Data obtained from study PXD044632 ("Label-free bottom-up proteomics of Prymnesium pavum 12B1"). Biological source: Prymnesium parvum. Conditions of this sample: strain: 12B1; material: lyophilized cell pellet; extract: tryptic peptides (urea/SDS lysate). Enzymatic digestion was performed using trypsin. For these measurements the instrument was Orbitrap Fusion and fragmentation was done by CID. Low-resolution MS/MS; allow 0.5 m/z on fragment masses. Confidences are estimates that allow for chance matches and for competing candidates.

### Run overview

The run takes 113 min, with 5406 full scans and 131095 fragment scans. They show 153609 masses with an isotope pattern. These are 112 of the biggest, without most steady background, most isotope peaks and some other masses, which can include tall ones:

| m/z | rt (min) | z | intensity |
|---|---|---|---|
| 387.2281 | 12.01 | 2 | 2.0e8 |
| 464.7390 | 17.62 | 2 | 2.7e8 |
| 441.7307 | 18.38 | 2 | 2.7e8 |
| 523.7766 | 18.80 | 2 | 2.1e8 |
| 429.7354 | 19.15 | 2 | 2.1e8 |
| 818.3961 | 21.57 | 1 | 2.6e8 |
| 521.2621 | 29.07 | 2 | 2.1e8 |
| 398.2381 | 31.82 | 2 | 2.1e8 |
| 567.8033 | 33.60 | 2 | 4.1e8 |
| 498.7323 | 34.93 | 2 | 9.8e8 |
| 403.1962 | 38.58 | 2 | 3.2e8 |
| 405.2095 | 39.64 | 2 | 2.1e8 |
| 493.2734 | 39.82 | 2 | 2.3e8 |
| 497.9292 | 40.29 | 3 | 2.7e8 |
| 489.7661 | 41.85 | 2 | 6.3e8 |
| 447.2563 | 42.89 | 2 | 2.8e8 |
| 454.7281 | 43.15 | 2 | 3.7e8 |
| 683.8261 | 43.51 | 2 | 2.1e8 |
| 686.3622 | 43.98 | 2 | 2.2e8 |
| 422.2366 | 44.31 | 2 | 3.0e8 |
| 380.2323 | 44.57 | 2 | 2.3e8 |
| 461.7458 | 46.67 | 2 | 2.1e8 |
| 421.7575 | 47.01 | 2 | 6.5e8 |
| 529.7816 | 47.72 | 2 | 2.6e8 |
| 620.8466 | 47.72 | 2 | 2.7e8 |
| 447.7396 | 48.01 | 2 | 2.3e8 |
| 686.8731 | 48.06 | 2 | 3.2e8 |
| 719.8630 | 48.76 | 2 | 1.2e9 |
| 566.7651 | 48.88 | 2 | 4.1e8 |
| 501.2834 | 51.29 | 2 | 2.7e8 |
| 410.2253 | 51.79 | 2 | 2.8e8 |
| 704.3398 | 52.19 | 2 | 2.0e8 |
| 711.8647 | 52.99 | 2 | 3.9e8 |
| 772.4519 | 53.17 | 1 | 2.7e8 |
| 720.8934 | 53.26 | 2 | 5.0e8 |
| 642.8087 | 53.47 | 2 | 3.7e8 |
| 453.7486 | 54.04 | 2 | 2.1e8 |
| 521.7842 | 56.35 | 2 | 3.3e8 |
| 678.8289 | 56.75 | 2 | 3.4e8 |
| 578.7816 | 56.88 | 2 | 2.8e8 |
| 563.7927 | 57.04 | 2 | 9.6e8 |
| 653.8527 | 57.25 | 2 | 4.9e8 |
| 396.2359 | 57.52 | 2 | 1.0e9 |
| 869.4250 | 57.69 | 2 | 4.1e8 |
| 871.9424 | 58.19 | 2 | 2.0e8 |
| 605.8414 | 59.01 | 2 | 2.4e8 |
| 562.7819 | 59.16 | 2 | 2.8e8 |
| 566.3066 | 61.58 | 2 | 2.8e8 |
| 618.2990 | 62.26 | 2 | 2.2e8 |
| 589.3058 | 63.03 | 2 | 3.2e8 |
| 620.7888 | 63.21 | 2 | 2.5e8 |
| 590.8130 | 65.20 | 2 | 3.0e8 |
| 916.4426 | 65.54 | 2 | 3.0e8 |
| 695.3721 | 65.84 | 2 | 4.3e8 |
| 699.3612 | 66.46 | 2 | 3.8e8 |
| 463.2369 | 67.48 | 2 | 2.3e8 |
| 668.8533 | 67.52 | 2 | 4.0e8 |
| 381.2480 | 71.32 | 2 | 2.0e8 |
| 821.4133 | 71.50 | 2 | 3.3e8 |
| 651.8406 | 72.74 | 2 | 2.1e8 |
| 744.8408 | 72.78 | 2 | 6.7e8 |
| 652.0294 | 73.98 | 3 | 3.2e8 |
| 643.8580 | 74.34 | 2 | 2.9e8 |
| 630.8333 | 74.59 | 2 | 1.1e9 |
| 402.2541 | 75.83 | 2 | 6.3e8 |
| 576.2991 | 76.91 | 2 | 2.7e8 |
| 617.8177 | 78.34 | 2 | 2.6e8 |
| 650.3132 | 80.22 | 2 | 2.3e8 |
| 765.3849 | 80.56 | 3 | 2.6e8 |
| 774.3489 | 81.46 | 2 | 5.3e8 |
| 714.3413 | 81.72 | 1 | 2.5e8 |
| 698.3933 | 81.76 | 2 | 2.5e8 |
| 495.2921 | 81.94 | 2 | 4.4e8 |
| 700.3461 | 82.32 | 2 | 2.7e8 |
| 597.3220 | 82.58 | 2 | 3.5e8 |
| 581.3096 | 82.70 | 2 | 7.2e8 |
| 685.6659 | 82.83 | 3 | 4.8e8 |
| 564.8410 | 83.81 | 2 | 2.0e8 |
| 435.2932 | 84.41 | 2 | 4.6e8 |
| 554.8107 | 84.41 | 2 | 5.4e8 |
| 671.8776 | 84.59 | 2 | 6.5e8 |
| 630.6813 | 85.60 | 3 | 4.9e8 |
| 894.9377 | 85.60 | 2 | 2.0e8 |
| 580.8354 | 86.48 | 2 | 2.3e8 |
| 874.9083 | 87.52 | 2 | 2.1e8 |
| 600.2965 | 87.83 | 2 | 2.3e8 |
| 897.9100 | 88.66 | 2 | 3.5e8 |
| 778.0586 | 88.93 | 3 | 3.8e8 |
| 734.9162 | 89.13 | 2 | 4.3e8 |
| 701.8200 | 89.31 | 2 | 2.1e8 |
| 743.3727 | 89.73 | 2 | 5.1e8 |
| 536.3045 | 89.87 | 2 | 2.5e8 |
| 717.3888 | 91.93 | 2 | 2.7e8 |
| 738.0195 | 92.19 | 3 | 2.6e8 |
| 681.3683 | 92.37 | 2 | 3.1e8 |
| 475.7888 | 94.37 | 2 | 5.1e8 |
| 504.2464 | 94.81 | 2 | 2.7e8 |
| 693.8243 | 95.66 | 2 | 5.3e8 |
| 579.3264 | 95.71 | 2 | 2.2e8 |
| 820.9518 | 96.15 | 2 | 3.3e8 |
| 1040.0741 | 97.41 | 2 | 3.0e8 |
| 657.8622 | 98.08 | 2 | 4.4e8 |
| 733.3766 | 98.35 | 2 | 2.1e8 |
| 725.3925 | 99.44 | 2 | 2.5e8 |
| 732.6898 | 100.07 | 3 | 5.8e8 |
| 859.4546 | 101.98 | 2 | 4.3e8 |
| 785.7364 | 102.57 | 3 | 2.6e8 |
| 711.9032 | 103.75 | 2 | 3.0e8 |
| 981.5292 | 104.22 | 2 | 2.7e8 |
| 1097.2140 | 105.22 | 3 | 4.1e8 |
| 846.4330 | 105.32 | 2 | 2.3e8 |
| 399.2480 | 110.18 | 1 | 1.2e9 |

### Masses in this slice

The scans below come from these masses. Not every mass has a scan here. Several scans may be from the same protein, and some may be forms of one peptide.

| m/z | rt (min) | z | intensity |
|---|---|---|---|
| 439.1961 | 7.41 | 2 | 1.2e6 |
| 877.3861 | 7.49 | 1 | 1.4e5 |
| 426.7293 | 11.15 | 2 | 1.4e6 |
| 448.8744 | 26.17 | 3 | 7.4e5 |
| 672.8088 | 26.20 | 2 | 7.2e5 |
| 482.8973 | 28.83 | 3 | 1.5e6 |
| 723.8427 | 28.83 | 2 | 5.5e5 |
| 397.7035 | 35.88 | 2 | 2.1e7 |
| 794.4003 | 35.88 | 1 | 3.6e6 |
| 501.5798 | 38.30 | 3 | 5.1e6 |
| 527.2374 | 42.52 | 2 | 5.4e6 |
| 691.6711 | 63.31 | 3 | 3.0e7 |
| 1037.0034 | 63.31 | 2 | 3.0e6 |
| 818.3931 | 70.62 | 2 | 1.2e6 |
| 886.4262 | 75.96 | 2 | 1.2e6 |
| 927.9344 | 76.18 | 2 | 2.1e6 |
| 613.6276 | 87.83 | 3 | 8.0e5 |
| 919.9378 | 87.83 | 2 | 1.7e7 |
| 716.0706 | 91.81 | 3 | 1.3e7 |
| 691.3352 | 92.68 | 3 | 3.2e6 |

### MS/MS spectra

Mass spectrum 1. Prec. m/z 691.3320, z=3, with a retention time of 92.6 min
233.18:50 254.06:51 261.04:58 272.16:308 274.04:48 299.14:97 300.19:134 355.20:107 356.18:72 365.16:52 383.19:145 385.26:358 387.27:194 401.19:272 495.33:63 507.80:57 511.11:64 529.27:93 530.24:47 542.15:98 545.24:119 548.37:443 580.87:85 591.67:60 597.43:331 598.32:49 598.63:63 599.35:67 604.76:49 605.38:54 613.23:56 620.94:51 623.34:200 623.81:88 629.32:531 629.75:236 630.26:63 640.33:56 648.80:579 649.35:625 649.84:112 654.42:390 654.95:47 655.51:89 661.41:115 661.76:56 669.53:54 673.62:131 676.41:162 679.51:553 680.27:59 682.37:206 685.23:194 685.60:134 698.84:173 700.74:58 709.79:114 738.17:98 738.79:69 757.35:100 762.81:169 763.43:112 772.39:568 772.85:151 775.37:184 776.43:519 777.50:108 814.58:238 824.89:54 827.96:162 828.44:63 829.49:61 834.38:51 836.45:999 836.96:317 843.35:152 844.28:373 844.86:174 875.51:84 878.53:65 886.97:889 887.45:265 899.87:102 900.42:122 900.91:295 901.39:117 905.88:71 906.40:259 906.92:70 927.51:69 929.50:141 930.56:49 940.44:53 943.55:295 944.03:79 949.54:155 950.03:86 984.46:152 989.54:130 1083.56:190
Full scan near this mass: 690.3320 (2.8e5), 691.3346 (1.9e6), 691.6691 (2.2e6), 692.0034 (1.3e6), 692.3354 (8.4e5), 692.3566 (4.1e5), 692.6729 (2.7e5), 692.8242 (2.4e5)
Leading candidate: ADLTQFVHAC[Carbamidomethyl]DC[Carbamidomethyl]GPILVR
Probability: 0.90
Alternative assignments: none
Protein: Plant heme peroxidase family profile domain-containing protein (AB1Y20_023404, A0AB34JD47)
Fragment annotation: a3 at 272.16, b3 at 300.19, b4-H2O at 383.19, y3 at 387.27, b4 at 401.19, b5 at 529.27, y9++ at 545.24, y10++ at 580.87, y5 at 597.43, y5 isotope at 598.32, y16+++ or b11++ at 629.32, y11++ at 649.35, y6 at 654.42, b6 at 676.41, precursor-H2O+++ at 685.60, y12++ at 698.84, b12++ at 709.79, b13++ at 738.17, b7-H2O at 757.35, y13++ at 772.39, b7 at 775.37, y7 at 814.58, y14++ at 836.45, b15++ at 843.35, y15++ at 886.97, b16++ at 899.87, y8 at 929.50, y8 isotope at 930.56, y16++ at 943.55, b17++ at 949.54

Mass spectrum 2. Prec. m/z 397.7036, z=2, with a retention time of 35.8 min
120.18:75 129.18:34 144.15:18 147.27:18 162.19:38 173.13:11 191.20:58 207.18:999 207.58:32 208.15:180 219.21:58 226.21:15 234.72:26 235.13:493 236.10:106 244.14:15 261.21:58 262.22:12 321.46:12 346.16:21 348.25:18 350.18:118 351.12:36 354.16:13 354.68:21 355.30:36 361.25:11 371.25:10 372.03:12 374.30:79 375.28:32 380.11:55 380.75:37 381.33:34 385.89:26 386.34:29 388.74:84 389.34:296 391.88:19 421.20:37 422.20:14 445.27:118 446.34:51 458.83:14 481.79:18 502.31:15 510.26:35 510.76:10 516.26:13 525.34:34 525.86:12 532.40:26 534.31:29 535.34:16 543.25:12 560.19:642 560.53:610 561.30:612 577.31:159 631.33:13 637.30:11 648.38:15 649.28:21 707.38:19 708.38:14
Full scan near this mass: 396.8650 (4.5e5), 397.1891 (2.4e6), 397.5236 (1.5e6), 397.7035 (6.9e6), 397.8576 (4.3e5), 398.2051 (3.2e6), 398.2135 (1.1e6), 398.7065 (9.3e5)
Leading candidate: SFDALNK
Probability: 0.99
Alternative assignments: none
Protein: Thioredoxin domain-containing protein (AB1Y20_015108, A0AB34JWW3)
Fragment annotation: imm. F at 120.18, y1-H2O at 129.18, a2 at 207.18, b2 at 235.13, y2 at 261.21, b3 at 350.18, b3 isotope at 351.12, y3 at 374.30, precursor-H2O++ at 388.74, b4 at 421.20, b4 isotope at 422.20, y4 at 445.27, b5 at 534.31, y5 at 560.19

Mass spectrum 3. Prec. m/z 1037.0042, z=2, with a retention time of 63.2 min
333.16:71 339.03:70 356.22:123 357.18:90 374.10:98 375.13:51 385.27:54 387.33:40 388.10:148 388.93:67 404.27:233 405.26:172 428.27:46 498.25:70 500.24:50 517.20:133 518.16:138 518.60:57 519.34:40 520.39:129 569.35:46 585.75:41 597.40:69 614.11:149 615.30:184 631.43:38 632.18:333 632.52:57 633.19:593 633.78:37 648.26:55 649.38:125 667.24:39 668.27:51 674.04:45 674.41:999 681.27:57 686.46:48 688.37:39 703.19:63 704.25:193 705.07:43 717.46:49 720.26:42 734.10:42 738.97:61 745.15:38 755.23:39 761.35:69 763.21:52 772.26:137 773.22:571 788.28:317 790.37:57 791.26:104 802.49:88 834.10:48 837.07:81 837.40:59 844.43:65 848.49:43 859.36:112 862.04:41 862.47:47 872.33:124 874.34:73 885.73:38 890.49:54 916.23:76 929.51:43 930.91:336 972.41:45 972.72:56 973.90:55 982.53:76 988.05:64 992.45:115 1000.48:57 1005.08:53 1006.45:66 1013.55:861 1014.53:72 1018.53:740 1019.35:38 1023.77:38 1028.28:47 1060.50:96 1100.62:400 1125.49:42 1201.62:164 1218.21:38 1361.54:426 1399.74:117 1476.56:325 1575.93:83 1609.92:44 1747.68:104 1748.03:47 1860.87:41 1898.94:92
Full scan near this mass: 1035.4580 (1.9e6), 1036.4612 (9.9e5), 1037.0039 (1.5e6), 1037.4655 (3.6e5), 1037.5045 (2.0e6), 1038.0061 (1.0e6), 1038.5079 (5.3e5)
Leading candidate: VIIGDVDC[Carbamidomethyl]TSPGGKPLC[Carbamidomethyl]ER
Probability: 0.99
Alternative assignments: none
Protein: Thioredoxin domain-containing protein (AB1Y20_015108, A0AB34JWW3)
Fragment annotation: b5 at 498.25, a6 at 569.35, b6 at 597.40, y5 at 674.41, y13++ at 738.97, y14++ at 788.28, y6 at 802.49, y15-H2O++ at 837.07, a8 at 844.43, y7 at 859.36, b8 at 872.33, y17++ at 930.91, y9 at 1013.55, y9 isotope at 1014.53, b10 at 1060.50, y10 at 1100.62, y11 at 1201.62, y12 at 1361.54, b14 at 1399.74, y13 at 1476.56, y14 at 1575.93, b16 at 1609.92, y16 at 1747.68, y17 at 1860.87, b18 at 1898.94

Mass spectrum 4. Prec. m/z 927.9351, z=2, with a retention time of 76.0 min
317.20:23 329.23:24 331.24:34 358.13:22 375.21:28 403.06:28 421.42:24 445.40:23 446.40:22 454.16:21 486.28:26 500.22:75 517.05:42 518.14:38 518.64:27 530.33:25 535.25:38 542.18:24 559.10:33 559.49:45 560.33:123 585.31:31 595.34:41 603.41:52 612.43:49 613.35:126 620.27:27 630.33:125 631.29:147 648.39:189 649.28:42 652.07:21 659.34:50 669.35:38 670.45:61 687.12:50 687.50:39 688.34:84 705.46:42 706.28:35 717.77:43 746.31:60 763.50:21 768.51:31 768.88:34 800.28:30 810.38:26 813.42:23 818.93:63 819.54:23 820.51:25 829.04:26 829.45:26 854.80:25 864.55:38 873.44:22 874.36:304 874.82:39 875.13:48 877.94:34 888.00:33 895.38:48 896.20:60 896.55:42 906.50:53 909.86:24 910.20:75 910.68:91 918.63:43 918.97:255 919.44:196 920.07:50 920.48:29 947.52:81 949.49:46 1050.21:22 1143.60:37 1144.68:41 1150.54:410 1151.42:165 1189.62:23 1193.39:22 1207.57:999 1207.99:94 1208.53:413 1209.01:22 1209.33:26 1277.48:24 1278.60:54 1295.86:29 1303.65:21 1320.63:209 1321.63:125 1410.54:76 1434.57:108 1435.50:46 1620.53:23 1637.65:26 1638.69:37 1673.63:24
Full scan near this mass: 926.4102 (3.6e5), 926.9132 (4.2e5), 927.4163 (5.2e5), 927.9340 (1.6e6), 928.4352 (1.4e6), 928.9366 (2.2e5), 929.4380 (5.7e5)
Leading candidate: FATTNLGPM[Oxidation]C[Carbamidomethyl]SVDNLAK
Probability: 0.99
Alternative assignments: none
Protein: Thioredoxin domain-containing protein (AB1Y20_015108, A0AB34JWW3)
Fragment annotation: y3 at 331.24, b5 at 535.25, y5 at 560.33, a6 at 620.27, b6-H2O at 630.33, b6-NH3 at 631.29, b6 at 648.39, b6 isotope at 649.28, y6 at 659.34, b7-NH3 at 688.34, b7 at 705.46, y15++ at 818.93, y8 at 906.50, precursor-H2O++ at 918.97, b9 at 949.49, y10 at 1150.54, y10 isotope at 1151.42, y11-H2O at 1189.62, y11 at 1207.57, b12-NH3 at 1278.60, y12-NH3 at 1303.65, y12 at 1320.63, y12 isotope at 1321.63, b13 at 1410.54, y13 at 1434.57, y13 isotope at 1435.50, b15 at 1637.65

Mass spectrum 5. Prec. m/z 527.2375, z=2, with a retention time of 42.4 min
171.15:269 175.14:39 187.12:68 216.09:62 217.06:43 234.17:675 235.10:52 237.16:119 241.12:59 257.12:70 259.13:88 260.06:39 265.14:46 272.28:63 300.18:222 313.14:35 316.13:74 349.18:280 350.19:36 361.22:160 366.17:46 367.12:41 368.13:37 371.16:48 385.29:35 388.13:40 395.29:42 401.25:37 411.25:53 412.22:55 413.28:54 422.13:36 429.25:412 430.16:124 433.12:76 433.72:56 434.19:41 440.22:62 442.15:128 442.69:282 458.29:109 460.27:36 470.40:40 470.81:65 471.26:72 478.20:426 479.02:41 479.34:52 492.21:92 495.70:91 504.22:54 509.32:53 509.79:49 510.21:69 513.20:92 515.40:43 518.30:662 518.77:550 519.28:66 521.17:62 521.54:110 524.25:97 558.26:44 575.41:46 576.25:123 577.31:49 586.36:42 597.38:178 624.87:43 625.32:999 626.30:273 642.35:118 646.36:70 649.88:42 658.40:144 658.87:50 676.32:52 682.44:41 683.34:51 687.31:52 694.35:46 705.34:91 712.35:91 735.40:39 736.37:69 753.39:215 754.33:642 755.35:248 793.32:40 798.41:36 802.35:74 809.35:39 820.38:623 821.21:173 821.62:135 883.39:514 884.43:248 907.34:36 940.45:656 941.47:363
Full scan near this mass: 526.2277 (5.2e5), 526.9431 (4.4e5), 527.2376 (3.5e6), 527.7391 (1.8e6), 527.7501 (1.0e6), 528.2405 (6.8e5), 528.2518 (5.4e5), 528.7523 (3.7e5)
Leading candidate: LGEEFEDSK
Probability: 0.99
Alternative assignments: none
Protein: Thioredoxin domain-containing protein (AB1Y20_015108, A0AB34JWW3)
Fragment annotation: b2 at 171.15, y2 at 234.17, a3 at 272.28, b3 at 300.18, y3 at 349.18, y3 isotope at 350.19, a4 at 401.25, b4-H2O at 411.25, b4 at 429.25, b4 isotope at 430.16, y7++ at 442.69, y4-H2O at 460.27, y4 at 478.20, y4 isotope at 479.02, precursor-H2O++ at 518.30, b5-H2O at 558.26, b5 at 576.25, b5 isotope at 577.31, y5 at 625.32, y5 isotope at 626.30, b6-H2O at 687.31, b6 at 705.34, y6-H2O at 736.37, y6 at 754.33, y6 isotope at 755.35, b7-H2O at 802.35, b7 at 820.38, b7 isotope at 821.21, y7 at 883.39, y7 isotope at 884.43, b8 at 907.34, y8 at 940.45, y8 isotope at 941.47

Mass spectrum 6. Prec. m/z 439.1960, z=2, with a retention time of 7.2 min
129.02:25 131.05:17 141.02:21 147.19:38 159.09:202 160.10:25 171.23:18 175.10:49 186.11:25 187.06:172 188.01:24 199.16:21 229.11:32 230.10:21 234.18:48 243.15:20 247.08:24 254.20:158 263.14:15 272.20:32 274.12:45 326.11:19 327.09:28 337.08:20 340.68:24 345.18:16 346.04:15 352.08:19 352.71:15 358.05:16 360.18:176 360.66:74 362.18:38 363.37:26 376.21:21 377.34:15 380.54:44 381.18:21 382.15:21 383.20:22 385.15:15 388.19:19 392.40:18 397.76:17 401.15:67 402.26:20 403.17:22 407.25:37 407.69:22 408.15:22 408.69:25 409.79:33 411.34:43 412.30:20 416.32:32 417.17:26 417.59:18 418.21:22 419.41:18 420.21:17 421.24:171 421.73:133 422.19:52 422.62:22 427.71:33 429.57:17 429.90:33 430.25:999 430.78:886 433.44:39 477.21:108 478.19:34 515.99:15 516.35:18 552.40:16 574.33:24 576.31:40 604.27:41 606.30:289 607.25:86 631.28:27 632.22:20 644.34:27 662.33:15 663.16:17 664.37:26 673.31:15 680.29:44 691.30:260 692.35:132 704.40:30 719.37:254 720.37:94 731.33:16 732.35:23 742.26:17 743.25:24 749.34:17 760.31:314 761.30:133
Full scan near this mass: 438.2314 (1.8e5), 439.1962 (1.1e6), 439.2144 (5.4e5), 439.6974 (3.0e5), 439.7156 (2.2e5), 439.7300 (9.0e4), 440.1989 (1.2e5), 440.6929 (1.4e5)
Leading candidate: DASNKDEV
Probability: 0.99
Alternative assignments: none
Protein: Thioredoxin domain-containing protein (AB1Y20_015108, A0AB34JWW3)
Fragment annotation: a2 at 159.09, b2 at 187.06, y2-H2O at 229.11, y2 at 247.08, b3 at 274.12, a4 at 360.18, y3 at 362.18, precursor-H2O++ at 430.25, y5 at 604.27, b6 at 631.28, y6 at 691.30, y6 isotope at 692.35, b7-NH3 at 743.25, b7 at 760.31, b7 isotope at 761.30

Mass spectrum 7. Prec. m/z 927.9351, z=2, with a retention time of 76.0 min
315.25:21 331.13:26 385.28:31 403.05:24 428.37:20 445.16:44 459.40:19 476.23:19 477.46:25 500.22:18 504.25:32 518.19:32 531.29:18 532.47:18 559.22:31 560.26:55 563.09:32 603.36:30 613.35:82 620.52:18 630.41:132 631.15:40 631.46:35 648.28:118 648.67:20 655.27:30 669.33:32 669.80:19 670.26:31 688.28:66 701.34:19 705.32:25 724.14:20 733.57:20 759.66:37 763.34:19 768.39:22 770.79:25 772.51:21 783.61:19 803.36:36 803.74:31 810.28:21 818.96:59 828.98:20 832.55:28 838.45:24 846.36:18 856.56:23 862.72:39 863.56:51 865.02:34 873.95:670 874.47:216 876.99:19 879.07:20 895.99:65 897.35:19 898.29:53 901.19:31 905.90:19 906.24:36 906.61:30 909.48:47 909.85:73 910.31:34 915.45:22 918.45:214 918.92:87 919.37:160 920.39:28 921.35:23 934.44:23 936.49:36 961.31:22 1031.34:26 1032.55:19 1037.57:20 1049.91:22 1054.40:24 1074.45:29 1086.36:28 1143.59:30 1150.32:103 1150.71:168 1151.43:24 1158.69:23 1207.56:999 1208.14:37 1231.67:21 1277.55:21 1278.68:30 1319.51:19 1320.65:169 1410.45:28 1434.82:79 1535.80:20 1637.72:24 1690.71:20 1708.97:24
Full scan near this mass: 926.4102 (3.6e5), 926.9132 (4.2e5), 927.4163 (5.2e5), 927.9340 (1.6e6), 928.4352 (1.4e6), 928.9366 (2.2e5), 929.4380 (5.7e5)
The same precursor as scan 4 and at about the same time. The peaks in common include that scan's b7, b13, b15, y3, y5, y10, y11 and y12.
Leading candidate: FATTNLGPM[Oxidation]C[Carbamidomethyl]SVDNLAK
Probability: 0.99
Alternative assignments: none
Protein: Thioredoxin domain-containing protein (AB1Y20_015108, A0AB34JWW3)
Fragment annotation: y3 at 331.13, b4-H2O at 403.05, b5-NH3 at 518.19, y5 at 560.26, b6-H2O at 630.41, b6-NH3 at 631.15, b6 at 648.28, b7-NH3 at 688.28, b7 at 705.32, y14++ at 768.39, precursor-H2O++ at 918.45, y10 at 1150.71, y11 at 1207.56, b12-H2O at 1277.55, b12-NH3 at 1278.68, y12 at 1320.65, b13 at 1410.45, b15 at 1637.72

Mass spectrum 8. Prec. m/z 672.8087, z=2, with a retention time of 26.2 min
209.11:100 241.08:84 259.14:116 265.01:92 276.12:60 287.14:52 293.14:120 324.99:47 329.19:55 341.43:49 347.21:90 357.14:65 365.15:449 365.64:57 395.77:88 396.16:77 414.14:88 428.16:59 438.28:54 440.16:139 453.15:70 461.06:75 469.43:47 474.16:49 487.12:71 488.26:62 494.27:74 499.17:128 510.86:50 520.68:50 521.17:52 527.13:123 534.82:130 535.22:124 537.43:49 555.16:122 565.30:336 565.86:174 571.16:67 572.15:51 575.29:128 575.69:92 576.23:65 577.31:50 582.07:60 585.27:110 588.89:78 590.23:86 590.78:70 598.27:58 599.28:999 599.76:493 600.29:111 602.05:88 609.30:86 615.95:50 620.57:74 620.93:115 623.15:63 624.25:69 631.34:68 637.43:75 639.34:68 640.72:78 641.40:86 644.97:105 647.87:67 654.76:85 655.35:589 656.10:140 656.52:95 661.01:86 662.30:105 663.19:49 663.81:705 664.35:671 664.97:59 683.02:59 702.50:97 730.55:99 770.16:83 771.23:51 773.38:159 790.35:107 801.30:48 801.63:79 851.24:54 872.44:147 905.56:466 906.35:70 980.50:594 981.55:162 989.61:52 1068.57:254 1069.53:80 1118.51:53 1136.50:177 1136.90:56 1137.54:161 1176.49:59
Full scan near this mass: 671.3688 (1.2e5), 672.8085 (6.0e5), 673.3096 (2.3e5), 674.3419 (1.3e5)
Leading candidate: AHRPLSQDYEE
Probability: 0.99
Alternative assignments: none
Protein: Uncharacterized protein (AB1Y20_002159, A0AB34JAX2)
Fragment annotation: b2 at 209.11, y2-H2O at 259.14, b3-H2O at 347.21, b3 at 365.15, b7++ at 395.77, y3 at 440.16, b9++ at 534.82, y4 at 555.16, b5 at 575.29, b10++ at 599.28, y10++ at 637.43, b6 at 662.30, b6 isotope at 663.19, precursor-H2O++ at 663.81, y6 at 770.16, y6 isotope at 771.23, b7-NH3 at 773.38, b7 at 790.35, b8 at 905.56, y8 at 980.50, y8 isotope at 981.55, b9 at 1068.57, b9 isotope at 1069.53, y9-H2O at 1118.51, y9 at 1136.50

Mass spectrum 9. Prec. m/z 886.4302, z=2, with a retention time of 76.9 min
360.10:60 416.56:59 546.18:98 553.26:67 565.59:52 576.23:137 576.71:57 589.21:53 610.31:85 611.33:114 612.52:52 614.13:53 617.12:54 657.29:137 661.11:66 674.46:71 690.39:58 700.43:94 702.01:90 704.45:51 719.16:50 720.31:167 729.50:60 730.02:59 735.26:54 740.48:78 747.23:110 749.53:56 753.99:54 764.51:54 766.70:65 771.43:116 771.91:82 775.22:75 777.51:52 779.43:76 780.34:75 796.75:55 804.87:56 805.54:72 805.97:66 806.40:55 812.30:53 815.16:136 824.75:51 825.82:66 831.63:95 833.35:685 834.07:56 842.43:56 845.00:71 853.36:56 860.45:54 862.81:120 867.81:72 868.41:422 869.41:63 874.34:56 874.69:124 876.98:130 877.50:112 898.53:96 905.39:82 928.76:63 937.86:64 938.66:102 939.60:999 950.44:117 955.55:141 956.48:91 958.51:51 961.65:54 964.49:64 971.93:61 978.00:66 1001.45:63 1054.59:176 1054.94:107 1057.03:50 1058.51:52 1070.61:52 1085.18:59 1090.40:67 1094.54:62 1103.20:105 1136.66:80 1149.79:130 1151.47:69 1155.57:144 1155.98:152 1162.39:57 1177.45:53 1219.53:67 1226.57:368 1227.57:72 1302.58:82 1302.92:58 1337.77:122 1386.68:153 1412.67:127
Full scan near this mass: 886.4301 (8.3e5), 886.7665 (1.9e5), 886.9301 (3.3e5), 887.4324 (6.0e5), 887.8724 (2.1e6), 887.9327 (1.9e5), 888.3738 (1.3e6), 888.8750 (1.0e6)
Leading candidate: FPDGEATDPANAGLAVAR
Probability: 0.99
Alternative assignments: none
Protein: Plant heme peroxidase family profile domain-containing protein (AB1Y20_023404, A0AB34JD47)
Fragment annotation: b3 at 360.10, b5 at 546.18, a6 at 589.21, b6 at 617.12, y7 at 657.29, a7 at 690.39, b7-H2O at 700.43, y8 at 771.43, b8-H2O at 815.16, b8 at 833.35, y9 at 842.43, precursor-H2O++ at 877.50, y10 at 939.60, b10 at 1001.45, y11 at 1054.59, y12 at 1155.57, y13 at 1226.57, y13 isotope at 1227.57, y14-H2O at 1337.77, y15 at 1412.67

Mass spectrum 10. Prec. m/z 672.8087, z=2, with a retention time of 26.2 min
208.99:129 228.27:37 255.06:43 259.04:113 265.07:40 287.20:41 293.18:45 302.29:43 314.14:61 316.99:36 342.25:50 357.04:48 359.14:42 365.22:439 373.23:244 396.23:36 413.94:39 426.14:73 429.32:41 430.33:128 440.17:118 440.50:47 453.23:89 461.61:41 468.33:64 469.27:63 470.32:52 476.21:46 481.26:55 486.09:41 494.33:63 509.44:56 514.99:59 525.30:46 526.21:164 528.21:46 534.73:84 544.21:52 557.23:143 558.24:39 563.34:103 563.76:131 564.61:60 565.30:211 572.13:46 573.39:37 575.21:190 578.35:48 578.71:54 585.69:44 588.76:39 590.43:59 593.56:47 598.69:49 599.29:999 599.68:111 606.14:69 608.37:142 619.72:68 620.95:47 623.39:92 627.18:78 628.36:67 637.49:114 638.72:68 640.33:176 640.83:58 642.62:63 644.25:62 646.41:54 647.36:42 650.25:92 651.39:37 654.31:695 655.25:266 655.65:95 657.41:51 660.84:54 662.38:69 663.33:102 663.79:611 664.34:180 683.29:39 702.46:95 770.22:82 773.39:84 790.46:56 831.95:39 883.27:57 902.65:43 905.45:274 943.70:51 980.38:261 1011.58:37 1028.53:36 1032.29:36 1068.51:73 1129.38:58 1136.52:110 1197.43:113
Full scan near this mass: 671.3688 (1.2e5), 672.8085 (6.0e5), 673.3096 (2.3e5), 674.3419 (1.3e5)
The same precursor as scan 8 and at about the same time. The peaks in common include scan 8's b9, b9++, b10++, y3, y6, y8, y9 and y10++.
Leading candidate: AHRPLSQDYEE
Probability: 0.99
Alternative assignments: none
Protein: Uncharacterized protein (AB1Y20_002159, A0AB34JAX2)
Fragment annotation: b2 at 208.99, y2-H2O at 259.04, b3 at 365.22, y3 at 440.17, b8++ at 453.23, b9++ at 534.73, b5-H2O at 557.23, b5 at 575.21, b10++ at 599.29, y10++ at 637.49, b6-H2O at 644.25, b6 at 662.38, precursor-H2O++ at 663.79, y5 at 683.29, y6 at 770.22, b7-NH3 at 773.39, b7 at 790.46, y7 at 883.27, b8 at 905.45, y8 at 980.38, b9 at 1068.51, y9 at 1136.52, b10 at 1197.43

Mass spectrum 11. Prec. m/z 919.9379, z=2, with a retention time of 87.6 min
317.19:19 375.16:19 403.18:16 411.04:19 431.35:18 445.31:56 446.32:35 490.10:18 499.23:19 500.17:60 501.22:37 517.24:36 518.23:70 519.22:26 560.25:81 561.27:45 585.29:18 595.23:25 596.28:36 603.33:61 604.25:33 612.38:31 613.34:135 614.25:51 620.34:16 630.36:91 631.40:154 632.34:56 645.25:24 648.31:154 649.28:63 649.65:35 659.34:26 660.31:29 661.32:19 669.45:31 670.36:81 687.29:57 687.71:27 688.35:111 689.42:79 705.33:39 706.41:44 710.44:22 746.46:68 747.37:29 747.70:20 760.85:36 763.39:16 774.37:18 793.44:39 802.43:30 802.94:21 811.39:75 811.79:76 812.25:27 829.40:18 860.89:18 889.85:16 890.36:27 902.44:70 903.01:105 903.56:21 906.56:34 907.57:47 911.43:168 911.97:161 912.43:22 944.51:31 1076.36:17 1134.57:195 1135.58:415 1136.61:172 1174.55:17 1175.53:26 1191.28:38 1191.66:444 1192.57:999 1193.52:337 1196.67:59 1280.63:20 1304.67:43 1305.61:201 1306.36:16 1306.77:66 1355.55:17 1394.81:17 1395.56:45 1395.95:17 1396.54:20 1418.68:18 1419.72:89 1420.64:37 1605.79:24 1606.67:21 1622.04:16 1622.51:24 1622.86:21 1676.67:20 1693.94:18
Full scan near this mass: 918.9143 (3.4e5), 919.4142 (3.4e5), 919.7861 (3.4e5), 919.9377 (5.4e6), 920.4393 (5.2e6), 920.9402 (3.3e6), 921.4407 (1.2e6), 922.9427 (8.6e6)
Compared with scan 4, the neutral mass is about 15.99 Da lighter. Recurring here: scan 4's b6, b7, y5, y6 and y8. Moved by the same mass: scan 4's y10 to 1134.57, y11 to 1191.66, y12 to 1304.67.
Leading candidate: FATTNLGPMC[Carbamidomethyl]SVDNLAK
Probability: 0.99
Alternative assignments: none
Protein: Thioredoxin domain-containing protein (AB1Y20_015108, A0AB34JWW3)
Fragment annotation: y4 at 445.31, b5-H2O at 517.24, b5-NH3 at 518.23, b5-NH3 isotope at 519.22, y5 at 560.25, y11++ at 596.28, b6-H2O at 630.36, b6-NH3 at 631.40, b6-NH3 isotope at 632.34, b6 at 648.31, b6 isotope at 649.28, y6 at 659.34, b7-H2O at 687.29, b7-NH3 at 688.35, b7 at 705.33, y7 at 746.46, y7 isotope at 747.37, b8 at 802.43, y8 at 906.56, y10 at 1134.57, y11 at 1191.66, y12 at 1304.67

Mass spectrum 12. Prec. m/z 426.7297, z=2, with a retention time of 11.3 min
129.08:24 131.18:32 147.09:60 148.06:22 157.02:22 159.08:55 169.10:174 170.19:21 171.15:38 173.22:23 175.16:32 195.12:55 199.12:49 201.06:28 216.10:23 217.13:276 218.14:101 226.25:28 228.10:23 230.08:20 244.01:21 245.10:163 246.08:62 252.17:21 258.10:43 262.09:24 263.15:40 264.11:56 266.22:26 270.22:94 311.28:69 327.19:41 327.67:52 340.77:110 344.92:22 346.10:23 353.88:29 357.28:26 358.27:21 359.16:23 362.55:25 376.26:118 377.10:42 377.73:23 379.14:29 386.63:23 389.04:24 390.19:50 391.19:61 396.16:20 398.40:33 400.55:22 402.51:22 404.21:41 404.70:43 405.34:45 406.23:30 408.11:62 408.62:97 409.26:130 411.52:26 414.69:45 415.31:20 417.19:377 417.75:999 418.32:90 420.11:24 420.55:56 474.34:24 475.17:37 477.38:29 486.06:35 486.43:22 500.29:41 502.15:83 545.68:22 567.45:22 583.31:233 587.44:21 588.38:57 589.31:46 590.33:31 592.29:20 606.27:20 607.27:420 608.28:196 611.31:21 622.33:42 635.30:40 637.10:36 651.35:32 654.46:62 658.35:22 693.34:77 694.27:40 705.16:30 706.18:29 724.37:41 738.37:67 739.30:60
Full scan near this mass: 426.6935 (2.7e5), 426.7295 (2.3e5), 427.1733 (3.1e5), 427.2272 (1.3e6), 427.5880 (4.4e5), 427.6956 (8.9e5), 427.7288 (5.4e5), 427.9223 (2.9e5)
Leading candidate: TPAPPGNAK
Probability: 0.80
Alternative assignments: none
Protein: RNA helicase (AB1Y20_023400, A0AB34JED4), if the peptide is right
Fragment annotation: y1 at 147.09, a2 at 171.15, b2 at 199.12, y2 at 218.14, b3-H2O at 252.17, b3 at 270.22, y8++ at 376.26, precursor-H2O++ at 417.75, y6 at 583.31, a7 at 607.27, b7 at 635.30

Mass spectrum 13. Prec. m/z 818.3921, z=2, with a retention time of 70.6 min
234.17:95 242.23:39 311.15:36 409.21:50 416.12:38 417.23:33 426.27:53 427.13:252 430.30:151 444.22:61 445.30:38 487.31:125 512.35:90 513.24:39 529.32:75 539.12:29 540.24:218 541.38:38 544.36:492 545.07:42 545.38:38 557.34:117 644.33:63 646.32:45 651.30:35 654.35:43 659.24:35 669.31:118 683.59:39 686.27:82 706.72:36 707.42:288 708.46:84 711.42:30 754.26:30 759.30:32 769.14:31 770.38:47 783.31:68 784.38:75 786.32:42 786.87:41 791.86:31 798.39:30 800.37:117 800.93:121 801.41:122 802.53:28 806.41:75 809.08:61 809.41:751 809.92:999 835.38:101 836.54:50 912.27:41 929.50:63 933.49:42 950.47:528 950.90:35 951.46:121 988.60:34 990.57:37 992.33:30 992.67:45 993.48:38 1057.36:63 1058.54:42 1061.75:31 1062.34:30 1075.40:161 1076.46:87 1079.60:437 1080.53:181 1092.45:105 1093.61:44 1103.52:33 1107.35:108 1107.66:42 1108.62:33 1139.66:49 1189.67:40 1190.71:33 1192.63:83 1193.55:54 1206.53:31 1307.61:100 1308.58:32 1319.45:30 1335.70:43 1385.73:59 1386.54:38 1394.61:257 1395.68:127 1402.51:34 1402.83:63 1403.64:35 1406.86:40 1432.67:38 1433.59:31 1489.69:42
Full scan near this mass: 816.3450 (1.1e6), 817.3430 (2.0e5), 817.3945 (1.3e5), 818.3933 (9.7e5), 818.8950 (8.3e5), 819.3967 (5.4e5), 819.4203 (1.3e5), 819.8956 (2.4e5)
Leading candidate: QLSDLEDQYGGPVSK
Probability: 0.99
Alternative assignments: none
Protein: Uncharacterized protein (AB1Y20_002159, A0AB34JAX2)
Fragment annotation: y2 at 234.17, b2 at 242.23, b3-H2O at 311.15, b4-H2O at 426.27, b4-NH3 at 427.13, y4 at 430.30, b4 at 444.22, y5 at 487.31, a5 at 529.32, b5-NH3 at 540.24, b5-NH3 isotope at 541.38, y6 at 544.36, b5 at 557.34, y12++ at 654.35, b6-NH3 at 669.31, b6 at 686.27, y7 at 707.42, y7 isotope at 708.46, b7-H2O at 783.31, b7-NH3 at 784.38, b7 at 801.41, b7 isotope at 802.53, precursor-H2O++ at 809.41, y8 at 835.38, y8 isotope at 836.54, b8 at 929.50, y9-NH3 at 933.49, y9 at 950.47, b9-NH3 at 1075.40, b9-NH3 isotope at 1076.46, y10 at 1079.60, y10 isotope at 1080.53, b9 at 1092.45, b9 isotope at 1093.61, y11 at 1192.63, y11 isotope at 1193.55, b11 at 1206.53, y12 at 1307.61, y12 isotope at 1308.58, b13-NH3 at 1385.73, b13-NH3 isotope at 1386.54, y13 at 1394.61, y13 isotope at 1395.68, b14 at 1489.69

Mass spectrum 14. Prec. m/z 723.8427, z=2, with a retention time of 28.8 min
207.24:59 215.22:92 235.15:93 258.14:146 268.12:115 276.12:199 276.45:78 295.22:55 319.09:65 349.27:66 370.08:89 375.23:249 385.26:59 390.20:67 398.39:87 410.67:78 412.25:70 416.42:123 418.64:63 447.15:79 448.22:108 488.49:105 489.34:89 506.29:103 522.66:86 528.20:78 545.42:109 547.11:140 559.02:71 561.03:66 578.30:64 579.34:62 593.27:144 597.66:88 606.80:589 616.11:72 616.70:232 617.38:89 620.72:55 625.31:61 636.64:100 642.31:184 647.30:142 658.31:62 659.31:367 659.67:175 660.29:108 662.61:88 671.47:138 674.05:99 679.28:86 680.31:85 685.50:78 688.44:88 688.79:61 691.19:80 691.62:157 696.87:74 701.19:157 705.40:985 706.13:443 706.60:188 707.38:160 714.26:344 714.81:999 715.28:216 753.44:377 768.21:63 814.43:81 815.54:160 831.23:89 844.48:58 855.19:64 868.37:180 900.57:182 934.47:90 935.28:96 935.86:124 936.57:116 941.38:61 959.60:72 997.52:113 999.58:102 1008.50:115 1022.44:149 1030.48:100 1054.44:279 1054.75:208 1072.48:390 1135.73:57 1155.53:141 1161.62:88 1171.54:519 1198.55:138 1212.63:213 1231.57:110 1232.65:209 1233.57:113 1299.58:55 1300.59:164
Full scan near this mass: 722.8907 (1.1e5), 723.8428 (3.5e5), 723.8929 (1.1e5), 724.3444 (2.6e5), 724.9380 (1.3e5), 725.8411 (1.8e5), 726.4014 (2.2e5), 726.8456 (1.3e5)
Leading candidate: YAGTGEDHQLVEK
Probability: 0.99
Alternative assignments: none
Protein: Uncharacterized protein (AB1Y20_002159, A0AB34JAX2)
Fragment annotation: a2 at 207.24, b2 at 235.15, y2-H2O at 258.14, y2 at 276.12, y3 at 375.23, y10++ at 578.30, y11++ at 606.80, precursor-H2O++ at 714.81, y6 at 753.44, b8 at 831.23, y7 at 868.37, b9-H2O at 941.38, y8 at 997.52, y9 or b10-H2O at 1054.44, b10 at 1072.48, y10 at 1155.53, b11 at 1171.54, y11 at 1212.63, b12 at 1300.59

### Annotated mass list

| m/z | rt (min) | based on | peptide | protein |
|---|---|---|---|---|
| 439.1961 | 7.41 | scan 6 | DASNKDEV | Thioredoxin domain-containing protein (A0AB34JWW3) |
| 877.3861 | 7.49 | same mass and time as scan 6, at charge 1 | DASNKDEV | Thioredoxin domain-containing protein (A0AB34JWW3) |
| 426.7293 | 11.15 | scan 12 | TPAPPGNAK (uncertain) | RNA helicase (A0AB34JED4), if the peptide is right |
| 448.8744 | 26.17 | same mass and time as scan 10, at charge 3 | AHRPLSQDYEE | Uncharacterized protein (A0AB34JAX2) |
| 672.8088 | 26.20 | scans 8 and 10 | AHRPLSQDYEE | Uncharacterized protein (A0AB34JAX2) |
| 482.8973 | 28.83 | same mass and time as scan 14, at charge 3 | YAGTGEDHQLVEK | Uncharacterized protein (A0AB34JAX2) |
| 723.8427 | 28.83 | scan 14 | YAGTGEDHQLVEK | Uncharacterized protein (A0AB34JAX2) |
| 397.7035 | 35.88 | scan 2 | SFDALNK | Thioredoxin domain-containing protein (A0AB34JWW3) |
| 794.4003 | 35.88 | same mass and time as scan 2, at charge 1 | SFDALNK | Thioredoxin domain-containing protein (A0AB34JWW3) |
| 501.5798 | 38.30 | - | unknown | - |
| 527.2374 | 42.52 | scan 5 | LGEEFEDSK | Thioredoxin domain-containing protein (A0AB34JWW3) |
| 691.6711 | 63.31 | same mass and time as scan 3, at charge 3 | VIIGDVDC[Carbamidomethyl]TSPGGKPLC[Carbamidomethyl]ER | Thioredoxin domain-containing protein (A0AB34JWW3) |
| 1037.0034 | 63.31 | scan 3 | VIIGDVDC[Carbamidomethyl]TSPGGKPLC[Carbamidomethyl]ER | Thioredoxin domain-containing protein (A0AB34JWW3) |
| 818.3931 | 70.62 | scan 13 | QLSDLEDQYGGPVSK | Uncharacterized protein (A0AB34JAX2) |
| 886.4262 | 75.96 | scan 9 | FPDGEATDPANAGLAVAR | Plant heme peroxidase family profile domain-containing protein (A0AB34JD47) |
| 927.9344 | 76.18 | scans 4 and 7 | FATTNLGPM[Oxidation]C[Carbamidomethyl]SVDNLAK | Thioredoxin domain-containing protein (A0AB34JWW3) |
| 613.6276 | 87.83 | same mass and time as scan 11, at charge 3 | FATTNLGPMC[Carbamidomethyl]SVDNLAK | Thioredoxin domain-containing protein (A0AB34JWW3) |
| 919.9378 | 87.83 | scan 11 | FATTNLGPMC[Carbamidomethyl]SVDNLAK | Thioredoxin domain-containing protein (A0AB34JWW3) |
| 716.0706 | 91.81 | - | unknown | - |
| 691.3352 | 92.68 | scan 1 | ADLTQFVHAC[Carbamidomethyl]DC[Carbamidomethyl]GPILVR | Plant heme peroxidase family profile domain-containing protein (A0AB34JD47) |

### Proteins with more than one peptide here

- Scans 1 and 9: 2 peptides of Plant heme peroxidase family profile domain-containing protein (AB1Y20_023404, A0AB34JD47). These scans cover residues 90-107 and 131-148 of its 343 residues.
- Scans 2, 3, 4, 5, 6, 7 and 11: 5 peptides of Thioredoxin domain-containing protein (AB1Y20_015108, A0AB34JWW3). These scans cover residues 60-68, 70-88, 115-138 and 217-224 of its 224 residues.
- Scans 8, 10, 13 and 14: 3 peptides of Uncharacterized protein (AB1Y20_002159, A0AB34JAX2). These scans cover residues 157-171, 179-191 and 311-321 of its 321 residues.